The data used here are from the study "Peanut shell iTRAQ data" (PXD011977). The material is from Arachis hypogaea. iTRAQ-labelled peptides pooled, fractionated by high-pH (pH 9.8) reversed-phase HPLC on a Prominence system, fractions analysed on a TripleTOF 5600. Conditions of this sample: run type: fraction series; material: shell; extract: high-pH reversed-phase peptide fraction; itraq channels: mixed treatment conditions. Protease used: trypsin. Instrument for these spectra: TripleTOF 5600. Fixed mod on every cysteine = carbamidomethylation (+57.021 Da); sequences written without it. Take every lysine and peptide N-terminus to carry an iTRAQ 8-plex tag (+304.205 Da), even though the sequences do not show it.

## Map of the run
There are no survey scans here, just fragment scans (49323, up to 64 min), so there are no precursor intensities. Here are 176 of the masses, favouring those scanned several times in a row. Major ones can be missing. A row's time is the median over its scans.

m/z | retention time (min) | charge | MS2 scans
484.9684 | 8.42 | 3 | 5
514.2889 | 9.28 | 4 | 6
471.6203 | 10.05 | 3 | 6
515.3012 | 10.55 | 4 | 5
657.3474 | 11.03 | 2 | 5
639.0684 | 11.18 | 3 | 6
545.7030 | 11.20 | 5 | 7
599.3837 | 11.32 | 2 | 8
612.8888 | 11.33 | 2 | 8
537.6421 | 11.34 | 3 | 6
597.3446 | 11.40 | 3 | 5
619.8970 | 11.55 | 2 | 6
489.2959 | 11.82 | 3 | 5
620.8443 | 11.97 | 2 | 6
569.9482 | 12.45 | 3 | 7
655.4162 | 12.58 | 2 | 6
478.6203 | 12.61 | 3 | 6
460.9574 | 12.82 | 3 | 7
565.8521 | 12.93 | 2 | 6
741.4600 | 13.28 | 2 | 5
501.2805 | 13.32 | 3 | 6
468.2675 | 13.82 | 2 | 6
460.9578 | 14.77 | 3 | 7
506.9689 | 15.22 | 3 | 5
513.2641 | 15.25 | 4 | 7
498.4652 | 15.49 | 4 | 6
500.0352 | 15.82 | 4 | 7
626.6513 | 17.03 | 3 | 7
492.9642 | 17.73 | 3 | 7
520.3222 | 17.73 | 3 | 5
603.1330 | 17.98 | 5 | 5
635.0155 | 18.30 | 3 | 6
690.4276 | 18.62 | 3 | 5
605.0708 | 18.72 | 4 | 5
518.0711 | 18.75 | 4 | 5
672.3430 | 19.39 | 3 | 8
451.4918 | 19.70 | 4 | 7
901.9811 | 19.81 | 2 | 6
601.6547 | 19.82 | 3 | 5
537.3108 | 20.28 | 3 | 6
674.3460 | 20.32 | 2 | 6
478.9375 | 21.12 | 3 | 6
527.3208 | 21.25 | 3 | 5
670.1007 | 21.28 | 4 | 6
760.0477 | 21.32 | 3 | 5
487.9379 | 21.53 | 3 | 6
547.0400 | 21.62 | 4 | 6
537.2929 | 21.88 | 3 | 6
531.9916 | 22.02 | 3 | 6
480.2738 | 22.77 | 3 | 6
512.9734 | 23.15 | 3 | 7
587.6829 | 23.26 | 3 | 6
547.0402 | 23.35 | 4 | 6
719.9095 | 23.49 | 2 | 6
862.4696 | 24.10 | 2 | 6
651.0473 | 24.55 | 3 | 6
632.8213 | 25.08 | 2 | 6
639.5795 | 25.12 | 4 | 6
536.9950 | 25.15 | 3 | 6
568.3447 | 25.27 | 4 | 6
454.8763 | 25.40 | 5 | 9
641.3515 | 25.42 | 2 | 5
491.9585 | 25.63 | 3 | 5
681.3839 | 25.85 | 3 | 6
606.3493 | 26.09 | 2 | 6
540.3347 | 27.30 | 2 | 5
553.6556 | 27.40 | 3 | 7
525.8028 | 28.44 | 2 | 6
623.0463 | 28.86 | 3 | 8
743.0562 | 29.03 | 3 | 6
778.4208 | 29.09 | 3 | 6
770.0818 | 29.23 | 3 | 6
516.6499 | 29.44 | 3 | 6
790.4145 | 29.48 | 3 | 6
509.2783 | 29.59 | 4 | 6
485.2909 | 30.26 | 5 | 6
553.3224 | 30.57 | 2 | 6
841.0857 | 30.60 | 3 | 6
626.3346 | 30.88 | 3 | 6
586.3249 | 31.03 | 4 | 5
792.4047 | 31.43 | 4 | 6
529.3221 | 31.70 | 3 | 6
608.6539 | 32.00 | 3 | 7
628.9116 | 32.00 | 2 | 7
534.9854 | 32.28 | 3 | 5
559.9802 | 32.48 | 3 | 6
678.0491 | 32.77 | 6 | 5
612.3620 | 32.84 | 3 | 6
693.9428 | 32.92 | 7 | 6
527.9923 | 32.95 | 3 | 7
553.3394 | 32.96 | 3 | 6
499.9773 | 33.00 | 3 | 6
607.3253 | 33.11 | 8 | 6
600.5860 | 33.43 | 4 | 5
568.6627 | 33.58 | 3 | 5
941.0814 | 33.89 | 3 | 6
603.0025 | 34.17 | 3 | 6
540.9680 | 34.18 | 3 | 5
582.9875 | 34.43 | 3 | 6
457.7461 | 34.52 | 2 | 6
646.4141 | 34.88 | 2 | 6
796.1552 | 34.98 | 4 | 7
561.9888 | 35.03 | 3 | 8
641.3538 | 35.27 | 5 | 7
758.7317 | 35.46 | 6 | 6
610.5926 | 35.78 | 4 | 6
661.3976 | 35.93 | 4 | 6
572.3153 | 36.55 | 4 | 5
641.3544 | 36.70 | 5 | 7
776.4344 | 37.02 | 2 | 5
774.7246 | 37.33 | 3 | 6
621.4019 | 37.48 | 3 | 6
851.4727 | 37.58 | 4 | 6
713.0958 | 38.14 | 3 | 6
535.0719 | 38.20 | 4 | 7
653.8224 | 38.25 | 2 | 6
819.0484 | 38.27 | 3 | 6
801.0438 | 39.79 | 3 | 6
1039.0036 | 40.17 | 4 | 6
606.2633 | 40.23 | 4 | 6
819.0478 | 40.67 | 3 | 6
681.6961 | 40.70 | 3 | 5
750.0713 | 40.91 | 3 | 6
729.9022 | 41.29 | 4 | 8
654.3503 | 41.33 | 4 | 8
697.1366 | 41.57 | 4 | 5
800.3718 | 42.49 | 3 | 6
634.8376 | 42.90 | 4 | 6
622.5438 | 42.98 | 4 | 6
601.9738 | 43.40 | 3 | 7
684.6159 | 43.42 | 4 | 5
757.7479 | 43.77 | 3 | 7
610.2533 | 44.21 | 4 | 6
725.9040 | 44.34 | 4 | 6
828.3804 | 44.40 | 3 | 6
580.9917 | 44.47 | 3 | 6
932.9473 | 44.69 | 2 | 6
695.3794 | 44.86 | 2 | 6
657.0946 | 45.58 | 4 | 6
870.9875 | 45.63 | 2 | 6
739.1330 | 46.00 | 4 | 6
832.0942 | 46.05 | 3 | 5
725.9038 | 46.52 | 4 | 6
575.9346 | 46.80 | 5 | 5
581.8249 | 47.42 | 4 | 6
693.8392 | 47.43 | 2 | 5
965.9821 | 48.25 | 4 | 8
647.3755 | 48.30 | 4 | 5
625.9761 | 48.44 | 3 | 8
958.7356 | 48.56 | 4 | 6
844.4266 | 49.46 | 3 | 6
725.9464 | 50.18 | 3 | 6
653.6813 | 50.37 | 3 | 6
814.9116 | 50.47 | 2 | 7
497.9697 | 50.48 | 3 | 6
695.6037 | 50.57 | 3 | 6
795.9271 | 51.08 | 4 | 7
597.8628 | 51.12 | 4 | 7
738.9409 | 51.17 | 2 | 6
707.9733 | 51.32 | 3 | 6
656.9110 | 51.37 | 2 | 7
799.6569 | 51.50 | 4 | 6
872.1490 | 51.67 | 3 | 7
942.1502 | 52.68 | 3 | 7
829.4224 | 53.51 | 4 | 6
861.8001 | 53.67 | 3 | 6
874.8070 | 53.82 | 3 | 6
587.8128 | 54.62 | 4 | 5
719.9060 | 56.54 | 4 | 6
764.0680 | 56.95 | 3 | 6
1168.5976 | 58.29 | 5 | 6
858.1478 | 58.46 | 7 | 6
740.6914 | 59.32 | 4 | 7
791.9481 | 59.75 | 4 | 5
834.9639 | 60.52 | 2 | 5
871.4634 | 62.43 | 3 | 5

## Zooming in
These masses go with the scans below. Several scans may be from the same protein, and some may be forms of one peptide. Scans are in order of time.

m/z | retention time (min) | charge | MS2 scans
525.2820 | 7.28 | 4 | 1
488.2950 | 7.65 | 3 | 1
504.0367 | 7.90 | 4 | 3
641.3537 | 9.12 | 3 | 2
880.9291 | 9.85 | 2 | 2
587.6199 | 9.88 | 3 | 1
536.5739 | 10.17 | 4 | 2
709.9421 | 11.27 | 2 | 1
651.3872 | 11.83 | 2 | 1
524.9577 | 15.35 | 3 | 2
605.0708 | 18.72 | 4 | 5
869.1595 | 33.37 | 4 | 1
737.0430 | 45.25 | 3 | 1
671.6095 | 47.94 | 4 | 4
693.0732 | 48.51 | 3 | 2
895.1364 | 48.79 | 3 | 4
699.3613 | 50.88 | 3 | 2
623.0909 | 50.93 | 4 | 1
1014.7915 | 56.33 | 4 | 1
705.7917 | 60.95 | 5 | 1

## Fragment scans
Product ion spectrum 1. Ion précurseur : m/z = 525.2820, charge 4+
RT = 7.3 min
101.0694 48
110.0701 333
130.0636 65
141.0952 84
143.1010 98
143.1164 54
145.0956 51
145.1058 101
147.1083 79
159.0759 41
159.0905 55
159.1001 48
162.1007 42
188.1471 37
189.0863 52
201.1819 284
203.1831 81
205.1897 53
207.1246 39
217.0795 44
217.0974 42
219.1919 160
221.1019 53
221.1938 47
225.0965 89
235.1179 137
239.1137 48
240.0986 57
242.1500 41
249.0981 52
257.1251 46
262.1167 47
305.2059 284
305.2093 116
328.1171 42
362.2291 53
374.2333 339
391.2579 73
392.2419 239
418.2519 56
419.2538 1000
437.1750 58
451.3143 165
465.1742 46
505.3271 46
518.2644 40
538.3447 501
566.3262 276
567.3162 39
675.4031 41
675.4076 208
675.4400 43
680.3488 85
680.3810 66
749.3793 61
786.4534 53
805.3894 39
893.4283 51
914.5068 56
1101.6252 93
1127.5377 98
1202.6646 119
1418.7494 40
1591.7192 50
Candidates:
#1 NFNSETGLQQHSK	confident
What each peak is:
m/z 101.0694: immonium Q
m/z 110.0701: immonium H
m/z 159.0759: int TG
m/z 189.0863: int SE-CO
m/z 217.0795: int SE
m/z 225.0965: int HS
m/z 242.1500: int LQ
m/z 257.1251: int QQ
m/z 262.1167: int FN
m/z 305.2093: intact tag
m/z 391.2579: a1
m/z 419.2538: b1
m/z 451.3143: y1
m/z 538.3447: y2
m/z 566.3262: b2
m/z 675.4076: y3
m/z 749.3793: b4-H2O
m/z 786.4534: y4-NH3
m/z 914.5068: y5-NH3
m/z 1101.6252: y7
m/z 1202.6646: y8
m/z 1418.7494: y10

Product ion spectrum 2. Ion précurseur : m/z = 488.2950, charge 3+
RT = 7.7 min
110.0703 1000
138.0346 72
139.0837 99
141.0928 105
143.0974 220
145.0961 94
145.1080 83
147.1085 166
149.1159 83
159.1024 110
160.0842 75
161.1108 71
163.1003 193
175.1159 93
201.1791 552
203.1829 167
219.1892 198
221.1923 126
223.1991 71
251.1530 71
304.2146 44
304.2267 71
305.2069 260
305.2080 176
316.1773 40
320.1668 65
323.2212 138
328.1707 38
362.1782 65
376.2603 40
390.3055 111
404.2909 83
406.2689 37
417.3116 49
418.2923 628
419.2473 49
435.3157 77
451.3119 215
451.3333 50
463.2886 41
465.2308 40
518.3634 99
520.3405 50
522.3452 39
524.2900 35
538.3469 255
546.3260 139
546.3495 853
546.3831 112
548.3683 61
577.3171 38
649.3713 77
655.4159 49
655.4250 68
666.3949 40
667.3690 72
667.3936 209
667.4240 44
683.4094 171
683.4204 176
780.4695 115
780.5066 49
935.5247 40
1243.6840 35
Candidates:
#1 IQHLESK	confident
What each peak is:
m/z 110.0703: immonium H
m/z 305.2080: intact tag
m/z 418.2923: b1
m/z 451.3119: y1
m/z 518.3634: a2
m/z 520.3405: y2-H2O
m/z 538.3469: y2
m/z 546.3495: b2
m/z 649.3713: y3-H2O
m/z 655.4159: a3
m/z 667.3936: y3
m/z 683.4094: b3
m/z 780.4695: y4

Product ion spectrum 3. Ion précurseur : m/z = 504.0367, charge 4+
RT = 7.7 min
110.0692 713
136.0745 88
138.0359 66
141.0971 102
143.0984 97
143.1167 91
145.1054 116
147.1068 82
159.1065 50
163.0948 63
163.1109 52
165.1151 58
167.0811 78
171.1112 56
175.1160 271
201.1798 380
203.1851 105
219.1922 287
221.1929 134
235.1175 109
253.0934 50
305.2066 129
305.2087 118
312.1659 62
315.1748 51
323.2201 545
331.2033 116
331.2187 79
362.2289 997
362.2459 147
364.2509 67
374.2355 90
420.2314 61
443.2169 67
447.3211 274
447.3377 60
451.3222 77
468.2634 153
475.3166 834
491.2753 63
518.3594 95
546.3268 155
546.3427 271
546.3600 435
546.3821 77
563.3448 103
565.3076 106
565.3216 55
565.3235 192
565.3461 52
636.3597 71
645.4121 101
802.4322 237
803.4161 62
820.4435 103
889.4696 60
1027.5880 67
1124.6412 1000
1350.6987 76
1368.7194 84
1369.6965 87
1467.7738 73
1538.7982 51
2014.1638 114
Candidates: no reliable match

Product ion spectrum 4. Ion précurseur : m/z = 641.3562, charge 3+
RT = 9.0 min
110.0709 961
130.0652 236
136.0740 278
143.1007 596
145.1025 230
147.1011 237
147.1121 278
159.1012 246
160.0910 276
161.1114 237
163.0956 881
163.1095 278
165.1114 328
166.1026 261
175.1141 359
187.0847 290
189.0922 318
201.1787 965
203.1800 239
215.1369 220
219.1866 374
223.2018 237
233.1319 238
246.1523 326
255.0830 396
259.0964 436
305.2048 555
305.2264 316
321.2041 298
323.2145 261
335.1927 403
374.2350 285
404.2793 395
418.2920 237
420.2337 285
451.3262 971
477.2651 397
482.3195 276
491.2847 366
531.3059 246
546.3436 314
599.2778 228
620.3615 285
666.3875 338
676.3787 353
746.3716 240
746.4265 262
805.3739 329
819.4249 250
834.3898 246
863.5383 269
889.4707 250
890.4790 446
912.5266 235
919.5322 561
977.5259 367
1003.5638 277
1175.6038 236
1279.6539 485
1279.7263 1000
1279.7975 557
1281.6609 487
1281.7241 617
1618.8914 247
Candidates:
#1 VHDYAIPNQEK	confident
What each peak is:
m/z 110.0709: immonium H
m/z 136.0740: immonium Y
m/z 404.2793: b1
m/z 451.3262: y1
m/z 819.4249: b4
m/z 890.4790: b5
m/z 919.5322: y5
m/z 1003.5638: b6

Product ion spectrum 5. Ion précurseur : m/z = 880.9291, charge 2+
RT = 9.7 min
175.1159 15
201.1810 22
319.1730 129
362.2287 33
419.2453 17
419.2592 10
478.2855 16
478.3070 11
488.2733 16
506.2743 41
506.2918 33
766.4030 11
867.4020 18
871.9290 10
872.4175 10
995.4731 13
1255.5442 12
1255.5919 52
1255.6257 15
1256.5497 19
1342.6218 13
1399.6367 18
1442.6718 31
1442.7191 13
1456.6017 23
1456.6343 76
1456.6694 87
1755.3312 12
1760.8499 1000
Candidates:
#1 GGSPYGAGTFAGDGSR	probable
What each peak is:
m/z 175.1159: y1
m/z 319.1730: y3
m/z 362.2287: b1
m/z 419.2592: b2
m/z 478.2855: a3
m/z 488.2733: b3-H2O
m/z 506.2918: b3
m/z 766.4030: b5
m/z 867.4020: y9
m/z 871.9290: precursor-H2O(2+)
m/z 872.4175: precursor-NH3(2+)
m/z 995.4731: y11
m/z 1255.5919: y13
m/z 1342.6218: y14
m/z 1399.6367: y15
m/z 1442.6718: b13

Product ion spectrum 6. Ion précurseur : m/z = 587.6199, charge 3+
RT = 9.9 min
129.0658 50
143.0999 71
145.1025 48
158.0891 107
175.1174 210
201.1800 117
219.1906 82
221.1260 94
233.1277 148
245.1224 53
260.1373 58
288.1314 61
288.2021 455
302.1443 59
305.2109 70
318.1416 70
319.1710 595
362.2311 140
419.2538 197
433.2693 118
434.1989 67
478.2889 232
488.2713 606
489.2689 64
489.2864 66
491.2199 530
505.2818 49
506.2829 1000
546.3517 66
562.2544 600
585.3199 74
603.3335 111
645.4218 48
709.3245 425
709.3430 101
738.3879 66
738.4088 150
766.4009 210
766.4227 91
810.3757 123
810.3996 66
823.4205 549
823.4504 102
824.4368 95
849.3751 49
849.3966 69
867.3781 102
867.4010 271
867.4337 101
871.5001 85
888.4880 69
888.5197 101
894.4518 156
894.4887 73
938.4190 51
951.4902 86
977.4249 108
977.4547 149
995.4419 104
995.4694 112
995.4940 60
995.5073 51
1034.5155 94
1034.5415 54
The same neutral mass as scan 5, at another charge and at about the same time. Shared peaks include that scan's b1, b2, b3, b5, y1, y3 and y9.
Candidates:
#1 GGSPYGAGTFAGDGSR	confident
What each peak is:
m/z 129.0658: int GA
m/z 158.0891: y1-NH3
m/z 175.1174: y1
m/z 245.1224: y2-NH3
m/z 302.1443: y3-NH3
m/z 305.2109: intact tag
m/z 318.1416: int PYG
m/z 319.1710: y3
m/z 362.2311: b1
m/z 419.2538: b2
m/z 434.1989: y4
m/z 478.2889: a3
m/z 488.2713: b3-H2O
m/z 491.2199: y5
m/z 506.2829: b3
m/z 562.2544: y6
m/z 585.3199: b4-H2O
m/z 603.3335: b4
m/z 709.3245: y7
m/z 738.4088: a5
m/z 766.4009: b5
m/z 810.3757: y8
m/z 823.4205: b6
m/z 849.3751: y9-H2O
m/z 867.4010: y9
m/z 894.4518: b7
m/z 938.4190: y10
m/z 951.4902: b8
m/z 977.4547: y11-H2O
m/z 995.4419: y11
m/z 1034.5155: b9-H2O

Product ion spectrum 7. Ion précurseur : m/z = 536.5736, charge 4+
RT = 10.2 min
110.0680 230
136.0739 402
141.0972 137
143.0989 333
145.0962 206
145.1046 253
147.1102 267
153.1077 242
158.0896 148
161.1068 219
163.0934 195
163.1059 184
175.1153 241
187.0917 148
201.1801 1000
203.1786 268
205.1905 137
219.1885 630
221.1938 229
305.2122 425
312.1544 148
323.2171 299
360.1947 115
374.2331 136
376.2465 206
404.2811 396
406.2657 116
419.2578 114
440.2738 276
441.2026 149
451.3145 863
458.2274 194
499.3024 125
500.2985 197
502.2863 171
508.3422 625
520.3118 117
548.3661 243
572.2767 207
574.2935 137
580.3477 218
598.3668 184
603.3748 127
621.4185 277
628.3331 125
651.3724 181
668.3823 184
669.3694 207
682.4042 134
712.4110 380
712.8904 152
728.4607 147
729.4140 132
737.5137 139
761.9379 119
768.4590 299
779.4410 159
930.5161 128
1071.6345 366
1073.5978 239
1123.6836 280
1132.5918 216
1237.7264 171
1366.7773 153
Candidates:
#1 KGTLDNEGVIGK	confident
What each peak is:
m/z 305.2122: intact tag
m/z 451.3145: y1
m/z 502.2863: y7-NH3(2+)
m/z 508.3422: y2
m/z 621.4185: y3
m/z 712.4110: b8(2+)
m/z 737.5137: b1
m/z 761.9379: b9(2+)
m/z 1123.6836: b5
m/z 1237.7264: b6
m/z 1366.7773: b7

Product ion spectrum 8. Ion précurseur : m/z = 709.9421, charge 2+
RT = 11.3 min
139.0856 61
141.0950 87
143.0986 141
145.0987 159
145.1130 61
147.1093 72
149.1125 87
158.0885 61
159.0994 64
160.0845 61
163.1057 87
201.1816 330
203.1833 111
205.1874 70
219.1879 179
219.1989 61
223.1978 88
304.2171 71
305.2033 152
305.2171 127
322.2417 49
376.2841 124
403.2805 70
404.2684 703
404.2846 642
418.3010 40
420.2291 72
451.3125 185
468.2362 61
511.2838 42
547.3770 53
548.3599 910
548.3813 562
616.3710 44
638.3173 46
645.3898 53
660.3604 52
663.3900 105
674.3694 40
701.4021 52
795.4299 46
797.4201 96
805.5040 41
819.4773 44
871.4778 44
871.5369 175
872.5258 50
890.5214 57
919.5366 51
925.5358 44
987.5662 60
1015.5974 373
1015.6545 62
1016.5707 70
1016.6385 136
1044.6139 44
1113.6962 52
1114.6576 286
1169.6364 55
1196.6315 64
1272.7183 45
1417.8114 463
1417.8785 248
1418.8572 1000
Candidates:
#1 VPVGVDPK	probable
What each peak is:
m/z 376.2841: a1
m/z 451.3125: y1
m/z 468.2362: int PVGVD
m/z 548.3599: y2
m/z 663.3900: y3
m/z 819.4773: y5
m/z 1015.5974: y7
m/z 1418.8572: precursor

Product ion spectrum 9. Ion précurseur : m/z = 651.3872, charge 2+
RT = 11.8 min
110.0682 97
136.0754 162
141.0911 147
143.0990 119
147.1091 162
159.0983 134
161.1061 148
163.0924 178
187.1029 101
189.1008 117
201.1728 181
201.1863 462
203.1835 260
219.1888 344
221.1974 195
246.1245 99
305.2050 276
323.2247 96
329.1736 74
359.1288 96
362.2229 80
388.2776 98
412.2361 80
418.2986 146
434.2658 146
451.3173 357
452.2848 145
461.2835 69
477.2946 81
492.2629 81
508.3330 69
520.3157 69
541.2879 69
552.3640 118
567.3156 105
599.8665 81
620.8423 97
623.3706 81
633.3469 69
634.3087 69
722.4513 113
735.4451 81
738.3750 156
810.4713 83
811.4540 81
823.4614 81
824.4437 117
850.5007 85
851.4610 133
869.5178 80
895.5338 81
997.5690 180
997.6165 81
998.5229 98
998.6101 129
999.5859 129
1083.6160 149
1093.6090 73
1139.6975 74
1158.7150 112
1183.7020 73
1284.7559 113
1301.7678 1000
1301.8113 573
Candidates: unknown

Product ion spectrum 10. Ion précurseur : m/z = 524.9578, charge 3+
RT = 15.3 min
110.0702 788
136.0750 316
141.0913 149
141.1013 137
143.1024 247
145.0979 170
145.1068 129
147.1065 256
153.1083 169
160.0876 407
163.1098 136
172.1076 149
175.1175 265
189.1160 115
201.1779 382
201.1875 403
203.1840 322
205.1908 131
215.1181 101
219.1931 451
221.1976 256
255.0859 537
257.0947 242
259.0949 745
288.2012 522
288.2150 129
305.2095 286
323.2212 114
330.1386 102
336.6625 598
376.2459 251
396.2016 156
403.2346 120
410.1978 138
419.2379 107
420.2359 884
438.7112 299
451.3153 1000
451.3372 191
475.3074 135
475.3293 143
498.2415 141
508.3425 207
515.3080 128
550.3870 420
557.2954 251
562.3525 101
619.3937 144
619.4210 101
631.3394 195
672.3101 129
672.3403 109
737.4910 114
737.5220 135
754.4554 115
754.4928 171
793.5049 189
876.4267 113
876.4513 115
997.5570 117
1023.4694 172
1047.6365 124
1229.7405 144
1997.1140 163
Candidates:
#1 DHDFGFVK	confident
What each peak is:
m/z 110.0702: immonium H
m/z 305.2095: intact tag
m/z 336.6625: b3(2+)
m/z 410.1978: b4(2+)
m/z 420.2359: b1
m/z 438.7112: b5(2+)
m/z 451.3153: y1
m/z 550.3870: y2
m/z 557.2954: b2
m/z 672.3101: b3
m/z 876.4267: b5
m/z 1023.4694: b6

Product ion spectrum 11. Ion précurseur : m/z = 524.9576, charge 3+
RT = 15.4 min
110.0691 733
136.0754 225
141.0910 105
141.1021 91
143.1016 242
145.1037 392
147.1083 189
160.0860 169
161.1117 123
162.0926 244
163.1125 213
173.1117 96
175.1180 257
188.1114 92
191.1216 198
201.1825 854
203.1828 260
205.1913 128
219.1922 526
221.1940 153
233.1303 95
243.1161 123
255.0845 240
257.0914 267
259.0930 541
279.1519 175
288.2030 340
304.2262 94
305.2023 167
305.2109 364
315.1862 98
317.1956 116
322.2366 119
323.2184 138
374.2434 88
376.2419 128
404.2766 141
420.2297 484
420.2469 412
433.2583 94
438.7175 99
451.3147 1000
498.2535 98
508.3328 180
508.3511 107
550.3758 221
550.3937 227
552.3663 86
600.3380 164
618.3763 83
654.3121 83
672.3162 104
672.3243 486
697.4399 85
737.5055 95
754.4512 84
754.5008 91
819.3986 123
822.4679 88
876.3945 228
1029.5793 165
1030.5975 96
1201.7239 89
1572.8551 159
Same precursor as scan 10 and at about the same time. The peaks in common include scan 10's b1, b3, b5(2+), y1 and y2.
Candidates:
#1 DHDFGFVK	confident
What each peak is:
m/z 110.0691: immonium H
m/z 279.1519: b2(2+)
m/z 420.2469: b1
m/z 438.7175: b5(2+)
m/z 451.3147: y1
m/z 550.3937: y2
m/z 654.3121: b3-H2O
m/z 672.3243: b3
m/z 819.3986: b4

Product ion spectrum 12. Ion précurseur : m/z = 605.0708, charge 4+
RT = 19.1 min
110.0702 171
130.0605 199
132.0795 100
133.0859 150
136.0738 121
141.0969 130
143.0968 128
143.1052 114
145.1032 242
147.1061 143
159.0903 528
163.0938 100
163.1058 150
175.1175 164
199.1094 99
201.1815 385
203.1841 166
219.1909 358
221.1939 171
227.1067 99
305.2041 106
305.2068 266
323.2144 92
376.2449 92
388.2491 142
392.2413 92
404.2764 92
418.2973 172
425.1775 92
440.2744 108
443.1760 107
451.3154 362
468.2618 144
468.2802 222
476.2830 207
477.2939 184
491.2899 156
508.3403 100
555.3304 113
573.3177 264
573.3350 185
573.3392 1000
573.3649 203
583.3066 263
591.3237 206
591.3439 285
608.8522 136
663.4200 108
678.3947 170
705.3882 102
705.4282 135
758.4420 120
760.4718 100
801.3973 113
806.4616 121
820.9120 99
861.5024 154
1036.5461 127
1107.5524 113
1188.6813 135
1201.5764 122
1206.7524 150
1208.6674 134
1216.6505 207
Candidates:
#1 YN[+0.9840]NSKPEDTWPTISR	possible
What each peak is:
m/z 136.0738: immonium Y
m/z 159.0903: immonium W
m/z 175.1175: y1
m/z 440.2744: a1
m/z 443.1760: int PEDT
m/z 468.2802: b1
m/z 476.2830: y4
m/z 555.3304: y5-H2O
m/z 573.3350: y5
m/z 583.3066: b2
m/z 608.8522: b5(2+)
m/z 820.9120: b9-H2O(2+)
m/z 1201.5764: y10

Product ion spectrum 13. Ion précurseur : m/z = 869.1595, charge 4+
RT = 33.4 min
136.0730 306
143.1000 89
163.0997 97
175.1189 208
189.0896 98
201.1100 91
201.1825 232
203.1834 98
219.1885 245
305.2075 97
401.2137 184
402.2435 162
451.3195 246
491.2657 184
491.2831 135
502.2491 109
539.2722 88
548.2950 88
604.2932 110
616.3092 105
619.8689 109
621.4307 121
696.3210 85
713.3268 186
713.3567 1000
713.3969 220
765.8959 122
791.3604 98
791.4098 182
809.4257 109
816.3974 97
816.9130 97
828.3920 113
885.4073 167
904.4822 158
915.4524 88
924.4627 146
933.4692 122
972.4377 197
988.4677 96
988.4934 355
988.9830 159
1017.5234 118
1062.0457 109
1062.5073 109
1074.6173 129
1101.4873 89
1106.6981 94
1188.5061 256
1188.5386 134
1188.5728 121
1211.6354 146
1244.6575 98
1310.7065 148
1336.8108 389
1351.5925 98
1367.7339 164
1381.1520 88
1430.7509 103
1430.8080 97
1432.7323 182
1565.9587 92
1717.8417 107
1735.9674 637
Candidates:
#1 GEGENLLGHVGYSTEQFYSESGDPNTPER	confident
What each peak is:
m/z 136.0730: immonium Y
m/z 175.1189: y1
m/z 189.0896: int ST
m/z 201.1100: y3(2+)
m/z 401.2137: y3
m/z 491.2831: b2
m/z 548.2950: b3
m/z 616.3092: y5
m/z 696.3210: y6-NH3
m/z 713.3567: y6
m/z 765.8959: b12(2+)
m/z 809.4257: b13(2+)
m/z 828.3920: y7
m/z 885.4073: y8
m/z 904.4822: b6
m/z 915.4524: b15-H2O(2+)
m/z 924.4627: b15(2+)
m/z 972.4377: y9
m/z 988.4934: b16(2+)
m/z 1062.0457: b17(2+)
m/z 1101.4873: y10
m/z 1188.5061: y11
m/z 1211.6354: b9
m/z 1310.7065: b10
m/z 1351.5925: y12
m/z 1367.7339: b11
m/z 1381.1520: b23(2+)

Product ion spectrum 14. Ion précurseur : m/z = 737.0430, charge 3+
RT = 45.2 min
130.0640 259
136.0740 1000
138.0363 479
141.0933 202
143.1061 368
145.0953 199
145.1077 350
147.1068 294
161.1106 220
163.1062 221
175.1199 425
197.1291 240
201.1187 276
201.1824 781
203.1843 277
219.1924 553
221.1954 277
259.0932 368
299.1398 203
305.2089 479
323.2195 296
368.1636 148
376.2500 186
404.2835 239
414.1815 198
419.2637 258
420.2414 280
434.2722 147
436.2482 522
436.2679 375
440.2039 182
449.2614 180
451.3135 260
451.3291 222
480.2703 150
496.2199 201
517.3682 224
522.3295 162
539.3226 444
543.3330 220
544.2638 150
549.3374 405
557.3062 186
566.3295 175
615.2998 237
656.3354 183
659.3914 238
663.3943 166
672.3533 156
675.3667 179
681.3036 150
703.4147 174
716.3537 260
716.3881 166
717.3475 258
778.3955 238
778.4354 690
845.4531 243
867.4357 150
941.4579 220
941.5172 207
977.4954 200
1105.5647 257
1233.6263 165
Candidates:
#1 SGTIDYYEFITATMHR	probable
What each peak is:
m/z 136.0740: immonium Y
m/z 175.1199: y1
m/z 449.2614: b2
m/z 544.2638: y4
m/z 615.2998: y5
m/z 663.3943: b4
m/z 716.3537: y6
m/z 778.4354: b5
m/z 1105.5647: y9

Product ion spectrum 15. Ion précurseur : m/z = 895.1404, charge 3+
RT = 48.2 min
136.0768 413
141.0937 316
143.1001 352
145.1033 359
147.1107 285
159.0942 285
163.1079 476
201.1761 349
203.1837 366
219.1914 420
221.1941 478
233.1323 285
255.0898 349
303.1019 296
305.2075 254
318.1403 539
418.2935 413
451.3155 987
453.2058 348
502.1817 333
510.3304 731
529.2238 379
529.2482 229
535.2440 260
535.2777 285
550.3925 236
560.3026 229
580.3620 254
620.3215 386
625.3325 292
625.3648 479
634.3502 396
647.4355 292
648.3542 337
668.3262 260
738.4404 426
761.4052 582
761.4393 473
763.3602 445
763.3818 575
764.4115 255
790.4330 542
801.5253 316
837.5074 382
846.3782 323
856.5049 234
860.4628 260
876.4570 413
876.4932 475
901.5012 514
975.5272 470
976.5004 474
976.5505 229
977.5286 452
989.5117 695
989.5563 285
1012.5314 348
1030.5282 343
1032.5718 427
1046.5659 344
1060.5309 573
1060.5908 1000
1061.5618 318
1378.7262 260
Candidates:
#1 EADGIIENSFMELEPGPVK	probable
What each peak is:
m/z 451.3155: y1
m/z 550.3925: y2
m/z 620.3215: b3
m/z 647.4355: y3
m/z 790.4330: b5
m/z 801.5253: y5
m/z 1032.5718: b7

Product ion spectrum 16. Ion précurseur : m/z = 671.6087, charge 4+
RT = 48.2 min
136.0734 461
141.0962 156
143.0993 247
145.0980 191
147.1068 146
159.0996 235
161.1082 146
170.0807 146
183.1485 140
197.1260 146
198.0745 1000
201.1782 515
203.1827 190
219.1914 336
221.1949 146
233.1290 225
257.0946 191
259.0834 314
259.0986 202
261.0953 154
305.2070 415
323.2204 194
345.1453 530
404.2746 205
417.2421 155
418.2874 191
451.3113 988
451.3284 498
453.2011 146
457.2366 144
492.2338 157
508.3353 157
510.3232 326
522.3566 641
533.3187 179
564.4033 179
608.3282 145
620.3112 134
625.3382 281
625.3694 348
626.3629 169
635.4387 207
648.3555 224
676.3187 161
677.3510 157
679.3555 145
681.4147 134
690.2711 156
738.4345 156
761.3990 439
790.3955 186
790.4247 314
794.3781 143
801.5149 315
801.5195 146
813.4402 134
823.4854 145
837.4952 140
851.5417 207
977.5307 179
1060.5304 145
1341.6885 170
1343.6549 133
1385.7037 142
The same neutral mass as scan 15, at another charge and at about the same time. Shared peaks include that scan's b3, b5, y1 and y5.
Candidates:
#1 EADGIIENSFMELEPGPVK	probable
What each peak is:
m/z 451.3113: y1
m/z 620.3112: b3
m/z 677.3510: b4
m/z 790.4247: b5
m/z 801.5149: y5

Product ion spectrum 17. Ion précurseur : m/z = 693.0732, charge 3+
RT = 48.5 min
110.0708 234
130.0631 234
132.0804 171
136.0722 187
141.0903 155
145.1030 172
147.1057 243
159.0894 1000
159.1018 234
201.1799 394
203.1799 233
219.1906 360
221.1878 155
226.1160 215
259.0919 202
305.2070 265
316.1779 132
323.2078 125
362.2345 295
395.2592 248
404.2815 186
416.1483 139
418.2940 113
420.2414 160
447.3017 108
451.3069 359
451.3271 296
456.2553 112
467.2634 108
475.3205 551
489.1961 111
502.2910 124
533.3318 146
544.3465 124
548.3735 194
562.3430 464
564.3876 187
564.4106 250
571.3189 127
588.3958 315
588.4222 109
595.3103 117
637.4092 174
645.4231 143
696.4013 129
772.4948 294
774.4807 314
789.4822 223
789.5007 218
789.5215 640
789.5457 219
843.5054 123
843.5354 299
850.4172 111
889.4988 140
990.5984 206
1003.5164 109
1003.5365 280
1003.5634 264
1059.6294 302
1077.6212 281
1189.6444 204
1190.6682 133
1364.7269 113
Candidates:
#1 GIIWN[+0.9840]NWVPQLK	probable
#2 GIIWNN[+0.9840]WVPQLK	unlikely
These differ only in where the modification sits.
What each peak is (top candidate):
m/z 159.0894: immonium W
m/z 362.2345: b1
m/z 395.2592: y4(2+)
m/z 451.3271: y1
m/z 475.3205: b2
m/z 564.4106: y2
m/z 588.3958: b3
m/z 772.4948: y4-NH3
m/z 774.4807: b4
m/z 789.5215: y4
m/z 889.4988: b5
m/z 1003.5634: b6
m/z 1189.6444: b7

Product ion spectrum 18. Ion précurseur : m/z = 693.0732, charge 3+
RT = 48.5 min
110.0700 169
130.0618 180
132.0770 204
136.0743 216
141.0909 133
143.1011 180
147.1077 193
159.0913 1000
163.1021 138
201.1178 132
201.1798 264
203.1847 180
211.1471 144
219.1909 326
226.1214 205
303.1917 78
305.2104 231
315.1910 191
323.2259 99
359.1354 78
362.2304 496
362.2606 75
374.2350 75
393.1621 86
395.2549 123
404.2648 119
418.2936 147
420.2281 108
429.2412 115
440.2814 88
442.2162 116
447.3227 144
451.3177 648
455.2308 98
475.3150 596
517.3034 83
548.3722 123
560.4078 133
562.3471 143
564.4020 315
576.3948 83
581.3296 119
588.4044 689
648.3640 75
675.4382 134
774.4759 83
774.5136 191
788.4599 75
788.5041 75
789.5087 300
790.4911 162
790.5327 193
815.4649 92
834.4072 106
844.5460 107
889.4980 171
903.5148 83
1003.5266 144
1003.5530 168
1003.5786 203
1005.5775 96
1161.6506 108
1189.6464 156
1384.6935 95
Same precursor as scan 17 and at about the same time. The peaks in common include that scan's b4, b5, b6, b7, y1, y2, y4 and y4(2+).
Candidates:
#1 GIIWN[+0.9840]NWVPQLK	probable
What each peak is:
m/z 159.0913: immonium W
m/z 305.2104: intact tag
m/z 362.2304: b1
m/z 395.2549: y4(2+)
m/z 447.3227: a2
m/z 451.3177: y1
m/z 475.3150: b2
m/z 560.4078: a3
m/z 564.4020: y2
m/z 588.4044: b3
m/z 675.4382: y3-NH3
m/z 774.4759: b4
m/z 789.5087: y4
m/z 889.4980: b5
m/z 1003.5530: b6
m/z 1189.6464: b7

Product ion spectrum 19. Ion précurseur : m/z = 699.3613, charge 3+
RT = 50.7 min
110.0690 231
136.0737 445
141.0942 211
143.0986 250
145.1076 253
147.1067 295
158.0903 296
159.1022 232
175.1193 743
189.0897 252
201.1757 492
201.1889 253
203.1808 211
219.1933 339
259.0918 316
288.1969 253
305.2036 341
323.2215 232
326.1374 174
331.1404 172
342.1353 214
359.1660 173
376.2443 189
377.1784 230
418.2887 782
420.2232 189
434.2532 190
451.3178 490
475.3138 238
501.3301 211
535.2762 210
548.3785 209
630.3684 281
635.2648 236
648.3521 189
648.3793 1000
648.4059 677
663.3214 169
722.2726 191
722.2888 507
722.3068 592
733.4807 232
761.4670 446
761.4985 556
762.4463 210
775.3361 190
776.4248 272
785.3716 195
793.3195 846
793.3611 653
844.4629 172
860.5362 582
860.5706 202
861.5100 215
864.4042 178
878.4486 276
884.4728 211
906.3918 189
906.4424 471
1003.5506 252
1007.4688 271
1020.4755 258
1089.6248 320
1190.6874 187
Candidates:
#1 ITELVNDTLASEESDR	confident
What each peak is:
m/z 158.0903: y1-NH3
m/z 175.1193: y1
m/z 189.0897: y3(2+)
m/z 359.1660: y3-H2O
m/z 377.1784: y3
m/z 418.2887: b1
m/z 501.3301: b2-H2O
m/z 630.3684: b3-H2O
m/z 635.2648: y5
m/z 648.3793: b3
m/z 722.2888: y6
m/z 761.4670: b4
m/z 775.3361: y7-H2O
m/z 793.3195: y7
m/z 860.5362: b5
m/z 1007.4688: y9
m/z 1089.6248: b7

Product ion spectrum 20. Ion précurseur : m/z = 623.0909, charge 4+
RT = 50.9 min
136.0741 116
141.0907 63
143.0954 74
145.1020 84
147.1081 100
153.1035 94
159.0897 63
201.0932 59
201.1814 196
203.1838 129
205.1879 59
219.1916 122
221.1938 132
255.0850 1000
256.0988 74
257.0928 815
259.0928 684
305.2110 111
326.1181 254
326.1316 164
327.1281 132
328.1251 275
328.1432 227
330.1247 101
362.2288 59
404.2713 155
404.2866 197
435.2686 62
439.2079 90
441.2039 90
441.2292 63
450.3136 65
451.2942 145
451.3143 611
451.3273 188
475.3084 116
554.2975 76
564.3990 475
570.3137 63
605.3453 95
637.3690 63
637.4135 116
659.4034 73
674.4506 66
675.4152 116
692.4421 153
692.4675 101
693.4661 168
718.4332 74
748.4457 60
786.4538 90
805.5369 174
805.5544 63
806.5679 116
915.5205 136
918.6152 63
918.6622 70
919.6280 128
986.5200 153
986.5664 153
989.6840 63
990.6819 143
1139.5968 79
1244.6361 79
Candidates:
#1 VATTTPMTPELFMQWK	possible
#2 VPDSTYDMIGGLDQQIK with an M+1 precursor	unlikely
The fragments do not clearly separate these candidates.
What each peak is (top candidate):
m/z 159.0897: immonium W
m/z 305.2110: intact tag
m/z 404.2866: b1
m/z 451.3143: y1
m/z 570.3137: y6-NH3(2+)
m/z 659.4034: b4-H2O

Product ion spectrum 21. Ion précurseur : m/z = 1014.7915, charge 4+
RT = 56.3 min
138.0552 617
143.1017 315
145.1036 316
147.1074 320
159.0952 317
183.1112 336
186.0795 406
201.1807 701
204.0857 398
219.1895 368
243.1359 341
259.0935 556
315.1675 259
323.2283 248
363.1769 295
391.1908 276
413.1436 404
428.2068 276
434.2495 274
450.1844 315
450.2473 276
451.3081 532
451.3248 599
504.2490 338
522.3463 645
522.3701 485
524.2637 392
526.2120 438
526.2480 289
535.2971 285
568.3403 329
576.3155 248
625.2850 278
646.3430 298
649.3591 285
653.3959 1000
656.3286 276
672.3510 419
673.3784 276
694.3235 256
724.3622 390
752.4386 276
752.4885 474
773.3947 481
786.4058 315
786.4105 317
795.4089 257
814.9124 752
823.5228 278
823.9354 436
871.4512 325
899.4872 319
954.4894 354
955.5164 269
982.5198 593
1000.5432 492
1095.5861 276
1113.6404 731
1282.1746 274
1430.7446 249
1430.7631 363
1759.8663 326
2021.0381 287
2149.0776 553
Candidates:
#1 ETHNLTLSTEDTLFGGQVSNLQVAELMAVMAK	probable
What each peak is:
m/z 315.1675: int QVS
m/z 434.2495: b1
m/z 450.2473: b5(2+)
m/z 451.3248: y1
m/z 522.3463: y2
m/z 535.2971: b2
m/z 653.3959: y3
m/z 672.3510: b3
m/z 773.3947: b11(2+)
m/z 786.4058: b4
m/z 814.9124: b12-H2O(2+)
m/z 871.4512: b13-H2O(2+)
m/z 899.4872: b5
m/z 982.5198: b6-H2O
m/z 1000.5432: b6
m/z 1113.6404: b7
m/z 1430.7446: b10
m/z 2021.0381: b16
m/z 2149.0776: b17

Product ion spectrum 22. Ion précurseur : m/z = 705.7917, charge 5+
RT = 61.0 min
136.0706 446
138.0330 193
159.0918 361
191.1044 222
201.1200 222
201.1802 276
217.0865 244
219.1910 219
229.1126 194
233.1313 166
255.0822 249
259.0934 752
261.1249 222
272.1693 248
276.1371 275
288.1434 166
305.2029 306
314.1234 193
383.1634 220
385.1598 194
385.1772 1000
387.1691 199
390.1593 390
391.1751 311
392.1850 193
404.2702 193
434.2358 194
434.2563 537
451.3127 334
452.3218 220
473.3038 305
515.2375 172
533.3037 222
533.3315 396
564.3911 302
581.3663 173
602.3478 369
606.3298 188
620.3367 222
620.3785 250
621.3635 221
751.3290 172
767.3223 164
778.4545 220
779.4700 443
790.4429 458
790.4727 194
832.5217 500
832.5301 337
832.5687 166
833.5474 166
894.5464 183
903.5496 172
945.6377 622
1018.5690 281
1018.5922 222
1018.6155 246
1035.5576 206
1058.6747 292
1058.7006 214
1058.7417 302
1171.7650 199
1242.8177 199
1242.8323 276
Candidates:
#1 EVSIGIDPYEVFQDAEWALLIGAKPR	probable
What each peak is:
m/z 159.0918: immonium W
m/z 272.1693: y2
m/z 387.1691: int AEW
m/z 434.2563: b1
m/z 473.3038: y6(2+)
m/z 533.3315: b2
m/z 602.3478: b3-H2O
m/z 779.4700: y11(2+)
m/z 790.4727: b5
m/z 832.5301: y5
m/z 903.5496: b6
m/z 1018.5690: b7
m/z 1058.7006: y7
m/z 1171.7650: y8
m/z 1242.8177: y9

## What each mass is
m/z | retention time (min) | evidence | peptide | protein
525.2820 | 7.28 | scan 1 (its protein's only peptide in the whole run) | NFNSETGLQQHSK | C2H2-type domain-containing protein (A0A445BWA0) (rests on one peptide)
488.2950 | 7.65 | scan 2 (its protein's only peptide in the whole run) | IQHLESK | Uncharacterized protein (A0A445B455) (rests on one peptide)
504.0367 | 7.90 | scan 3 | not assigned | -
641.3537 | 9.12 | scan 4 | VHDYAIPNQEK | Uncharacterized protein (A0A444YWX2)
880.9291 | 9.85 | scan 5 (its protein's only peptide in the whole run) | GGSPYGAGTFAGDGSR | NAD(P)H dehydrogenase (quinone) (A0A445DRP4) (rests on one peptide)
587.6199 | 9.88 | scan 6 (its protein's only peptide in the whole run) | GGSPYGAGTFAGDGSR | NAD(P)H dehydrogenase (quinone) (A0A445DRP4) (rests on one peptide)
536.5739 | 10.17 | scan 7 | KGTLDNEGVIGK | non-specific serine/threonine protein kinase (A0A444YG60)
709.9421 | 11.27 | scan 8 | VPVGVDPK | C3H1-type domain-containing protein (A0A444YNC3)
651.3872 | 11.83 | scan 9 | not assigned | -
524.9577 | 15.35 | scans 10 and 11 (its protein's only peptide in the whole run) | DHDFGFVK | Purple acid phosphatase (A0A445DPC3) (rests on one peptide)
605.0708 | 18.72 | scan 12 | YN[+0.9840]NSKPEDTWPTISR (uncertain) | Uncharacterized protein (A0A444YWX2), if the peptide is right
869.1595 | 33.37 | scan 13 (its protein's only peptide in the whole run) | GEGENLLGHVGYSTEQFYSESGDPNTPER | Nucleoside phosphorylase domain-containing protein (A0A445BGF9) (rests on one peptide)
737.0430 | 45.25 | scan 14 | SGTIDYYEFITATMHR | non-specific serine/threonine protein kinase (A0A444YG60)
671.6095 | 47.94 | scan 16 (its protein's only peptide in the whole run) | EADGIIENSFMELEPGPVK | Glycosyltransferase (A0A444YKZ4) (rests on one peptide)
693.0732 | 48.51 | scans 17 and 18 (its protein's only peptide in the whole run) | GIIWN[+0.9840]NWVPQLK | Glycosyltransferase (A0A444ZQA9) (rests on one peptide)
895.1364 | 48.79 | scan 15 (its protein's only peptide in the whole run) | EADGIIENSFMELEPGPVK | Glycosyltransferase (A0A444YKZ4) (rests on one peptide)
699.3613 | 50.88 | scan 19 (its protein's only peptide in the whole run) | ITELVNDTLASEESDR | 3'(2'),5'-bisphosphate nucleotidase (A0A444ZSZ3) (rests on one peptide)
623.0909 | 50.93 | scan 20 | VATTTPMTPELFMQWK (uncertain) | C3H1-type domain-containing protein (A0A444YNC3), if the peptide is right
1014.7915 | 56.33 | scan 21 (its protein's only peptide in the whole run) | ETHNLTLSTEDTLFGGQVSNLQVAELMAVMAK | NAD(P)-binding domain-containing protein (A0A445A8S7) (rests on one peptide)
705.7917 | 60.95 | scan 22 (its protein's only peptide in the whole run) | EVSIGIDPYEVFQDAEWALLIGAKPR | Malate dehydrogenase [NADP], chloroplastic (A0A444XRL1) (rests on one peptide)

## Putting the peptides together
- Scans 7 and 14: 2 peptides of non-specific serine/threonine protein kinase (Ahy_B06g079794, A0A444YG60). These scans cover residues 622-637 and 707-718 of its 722 residues.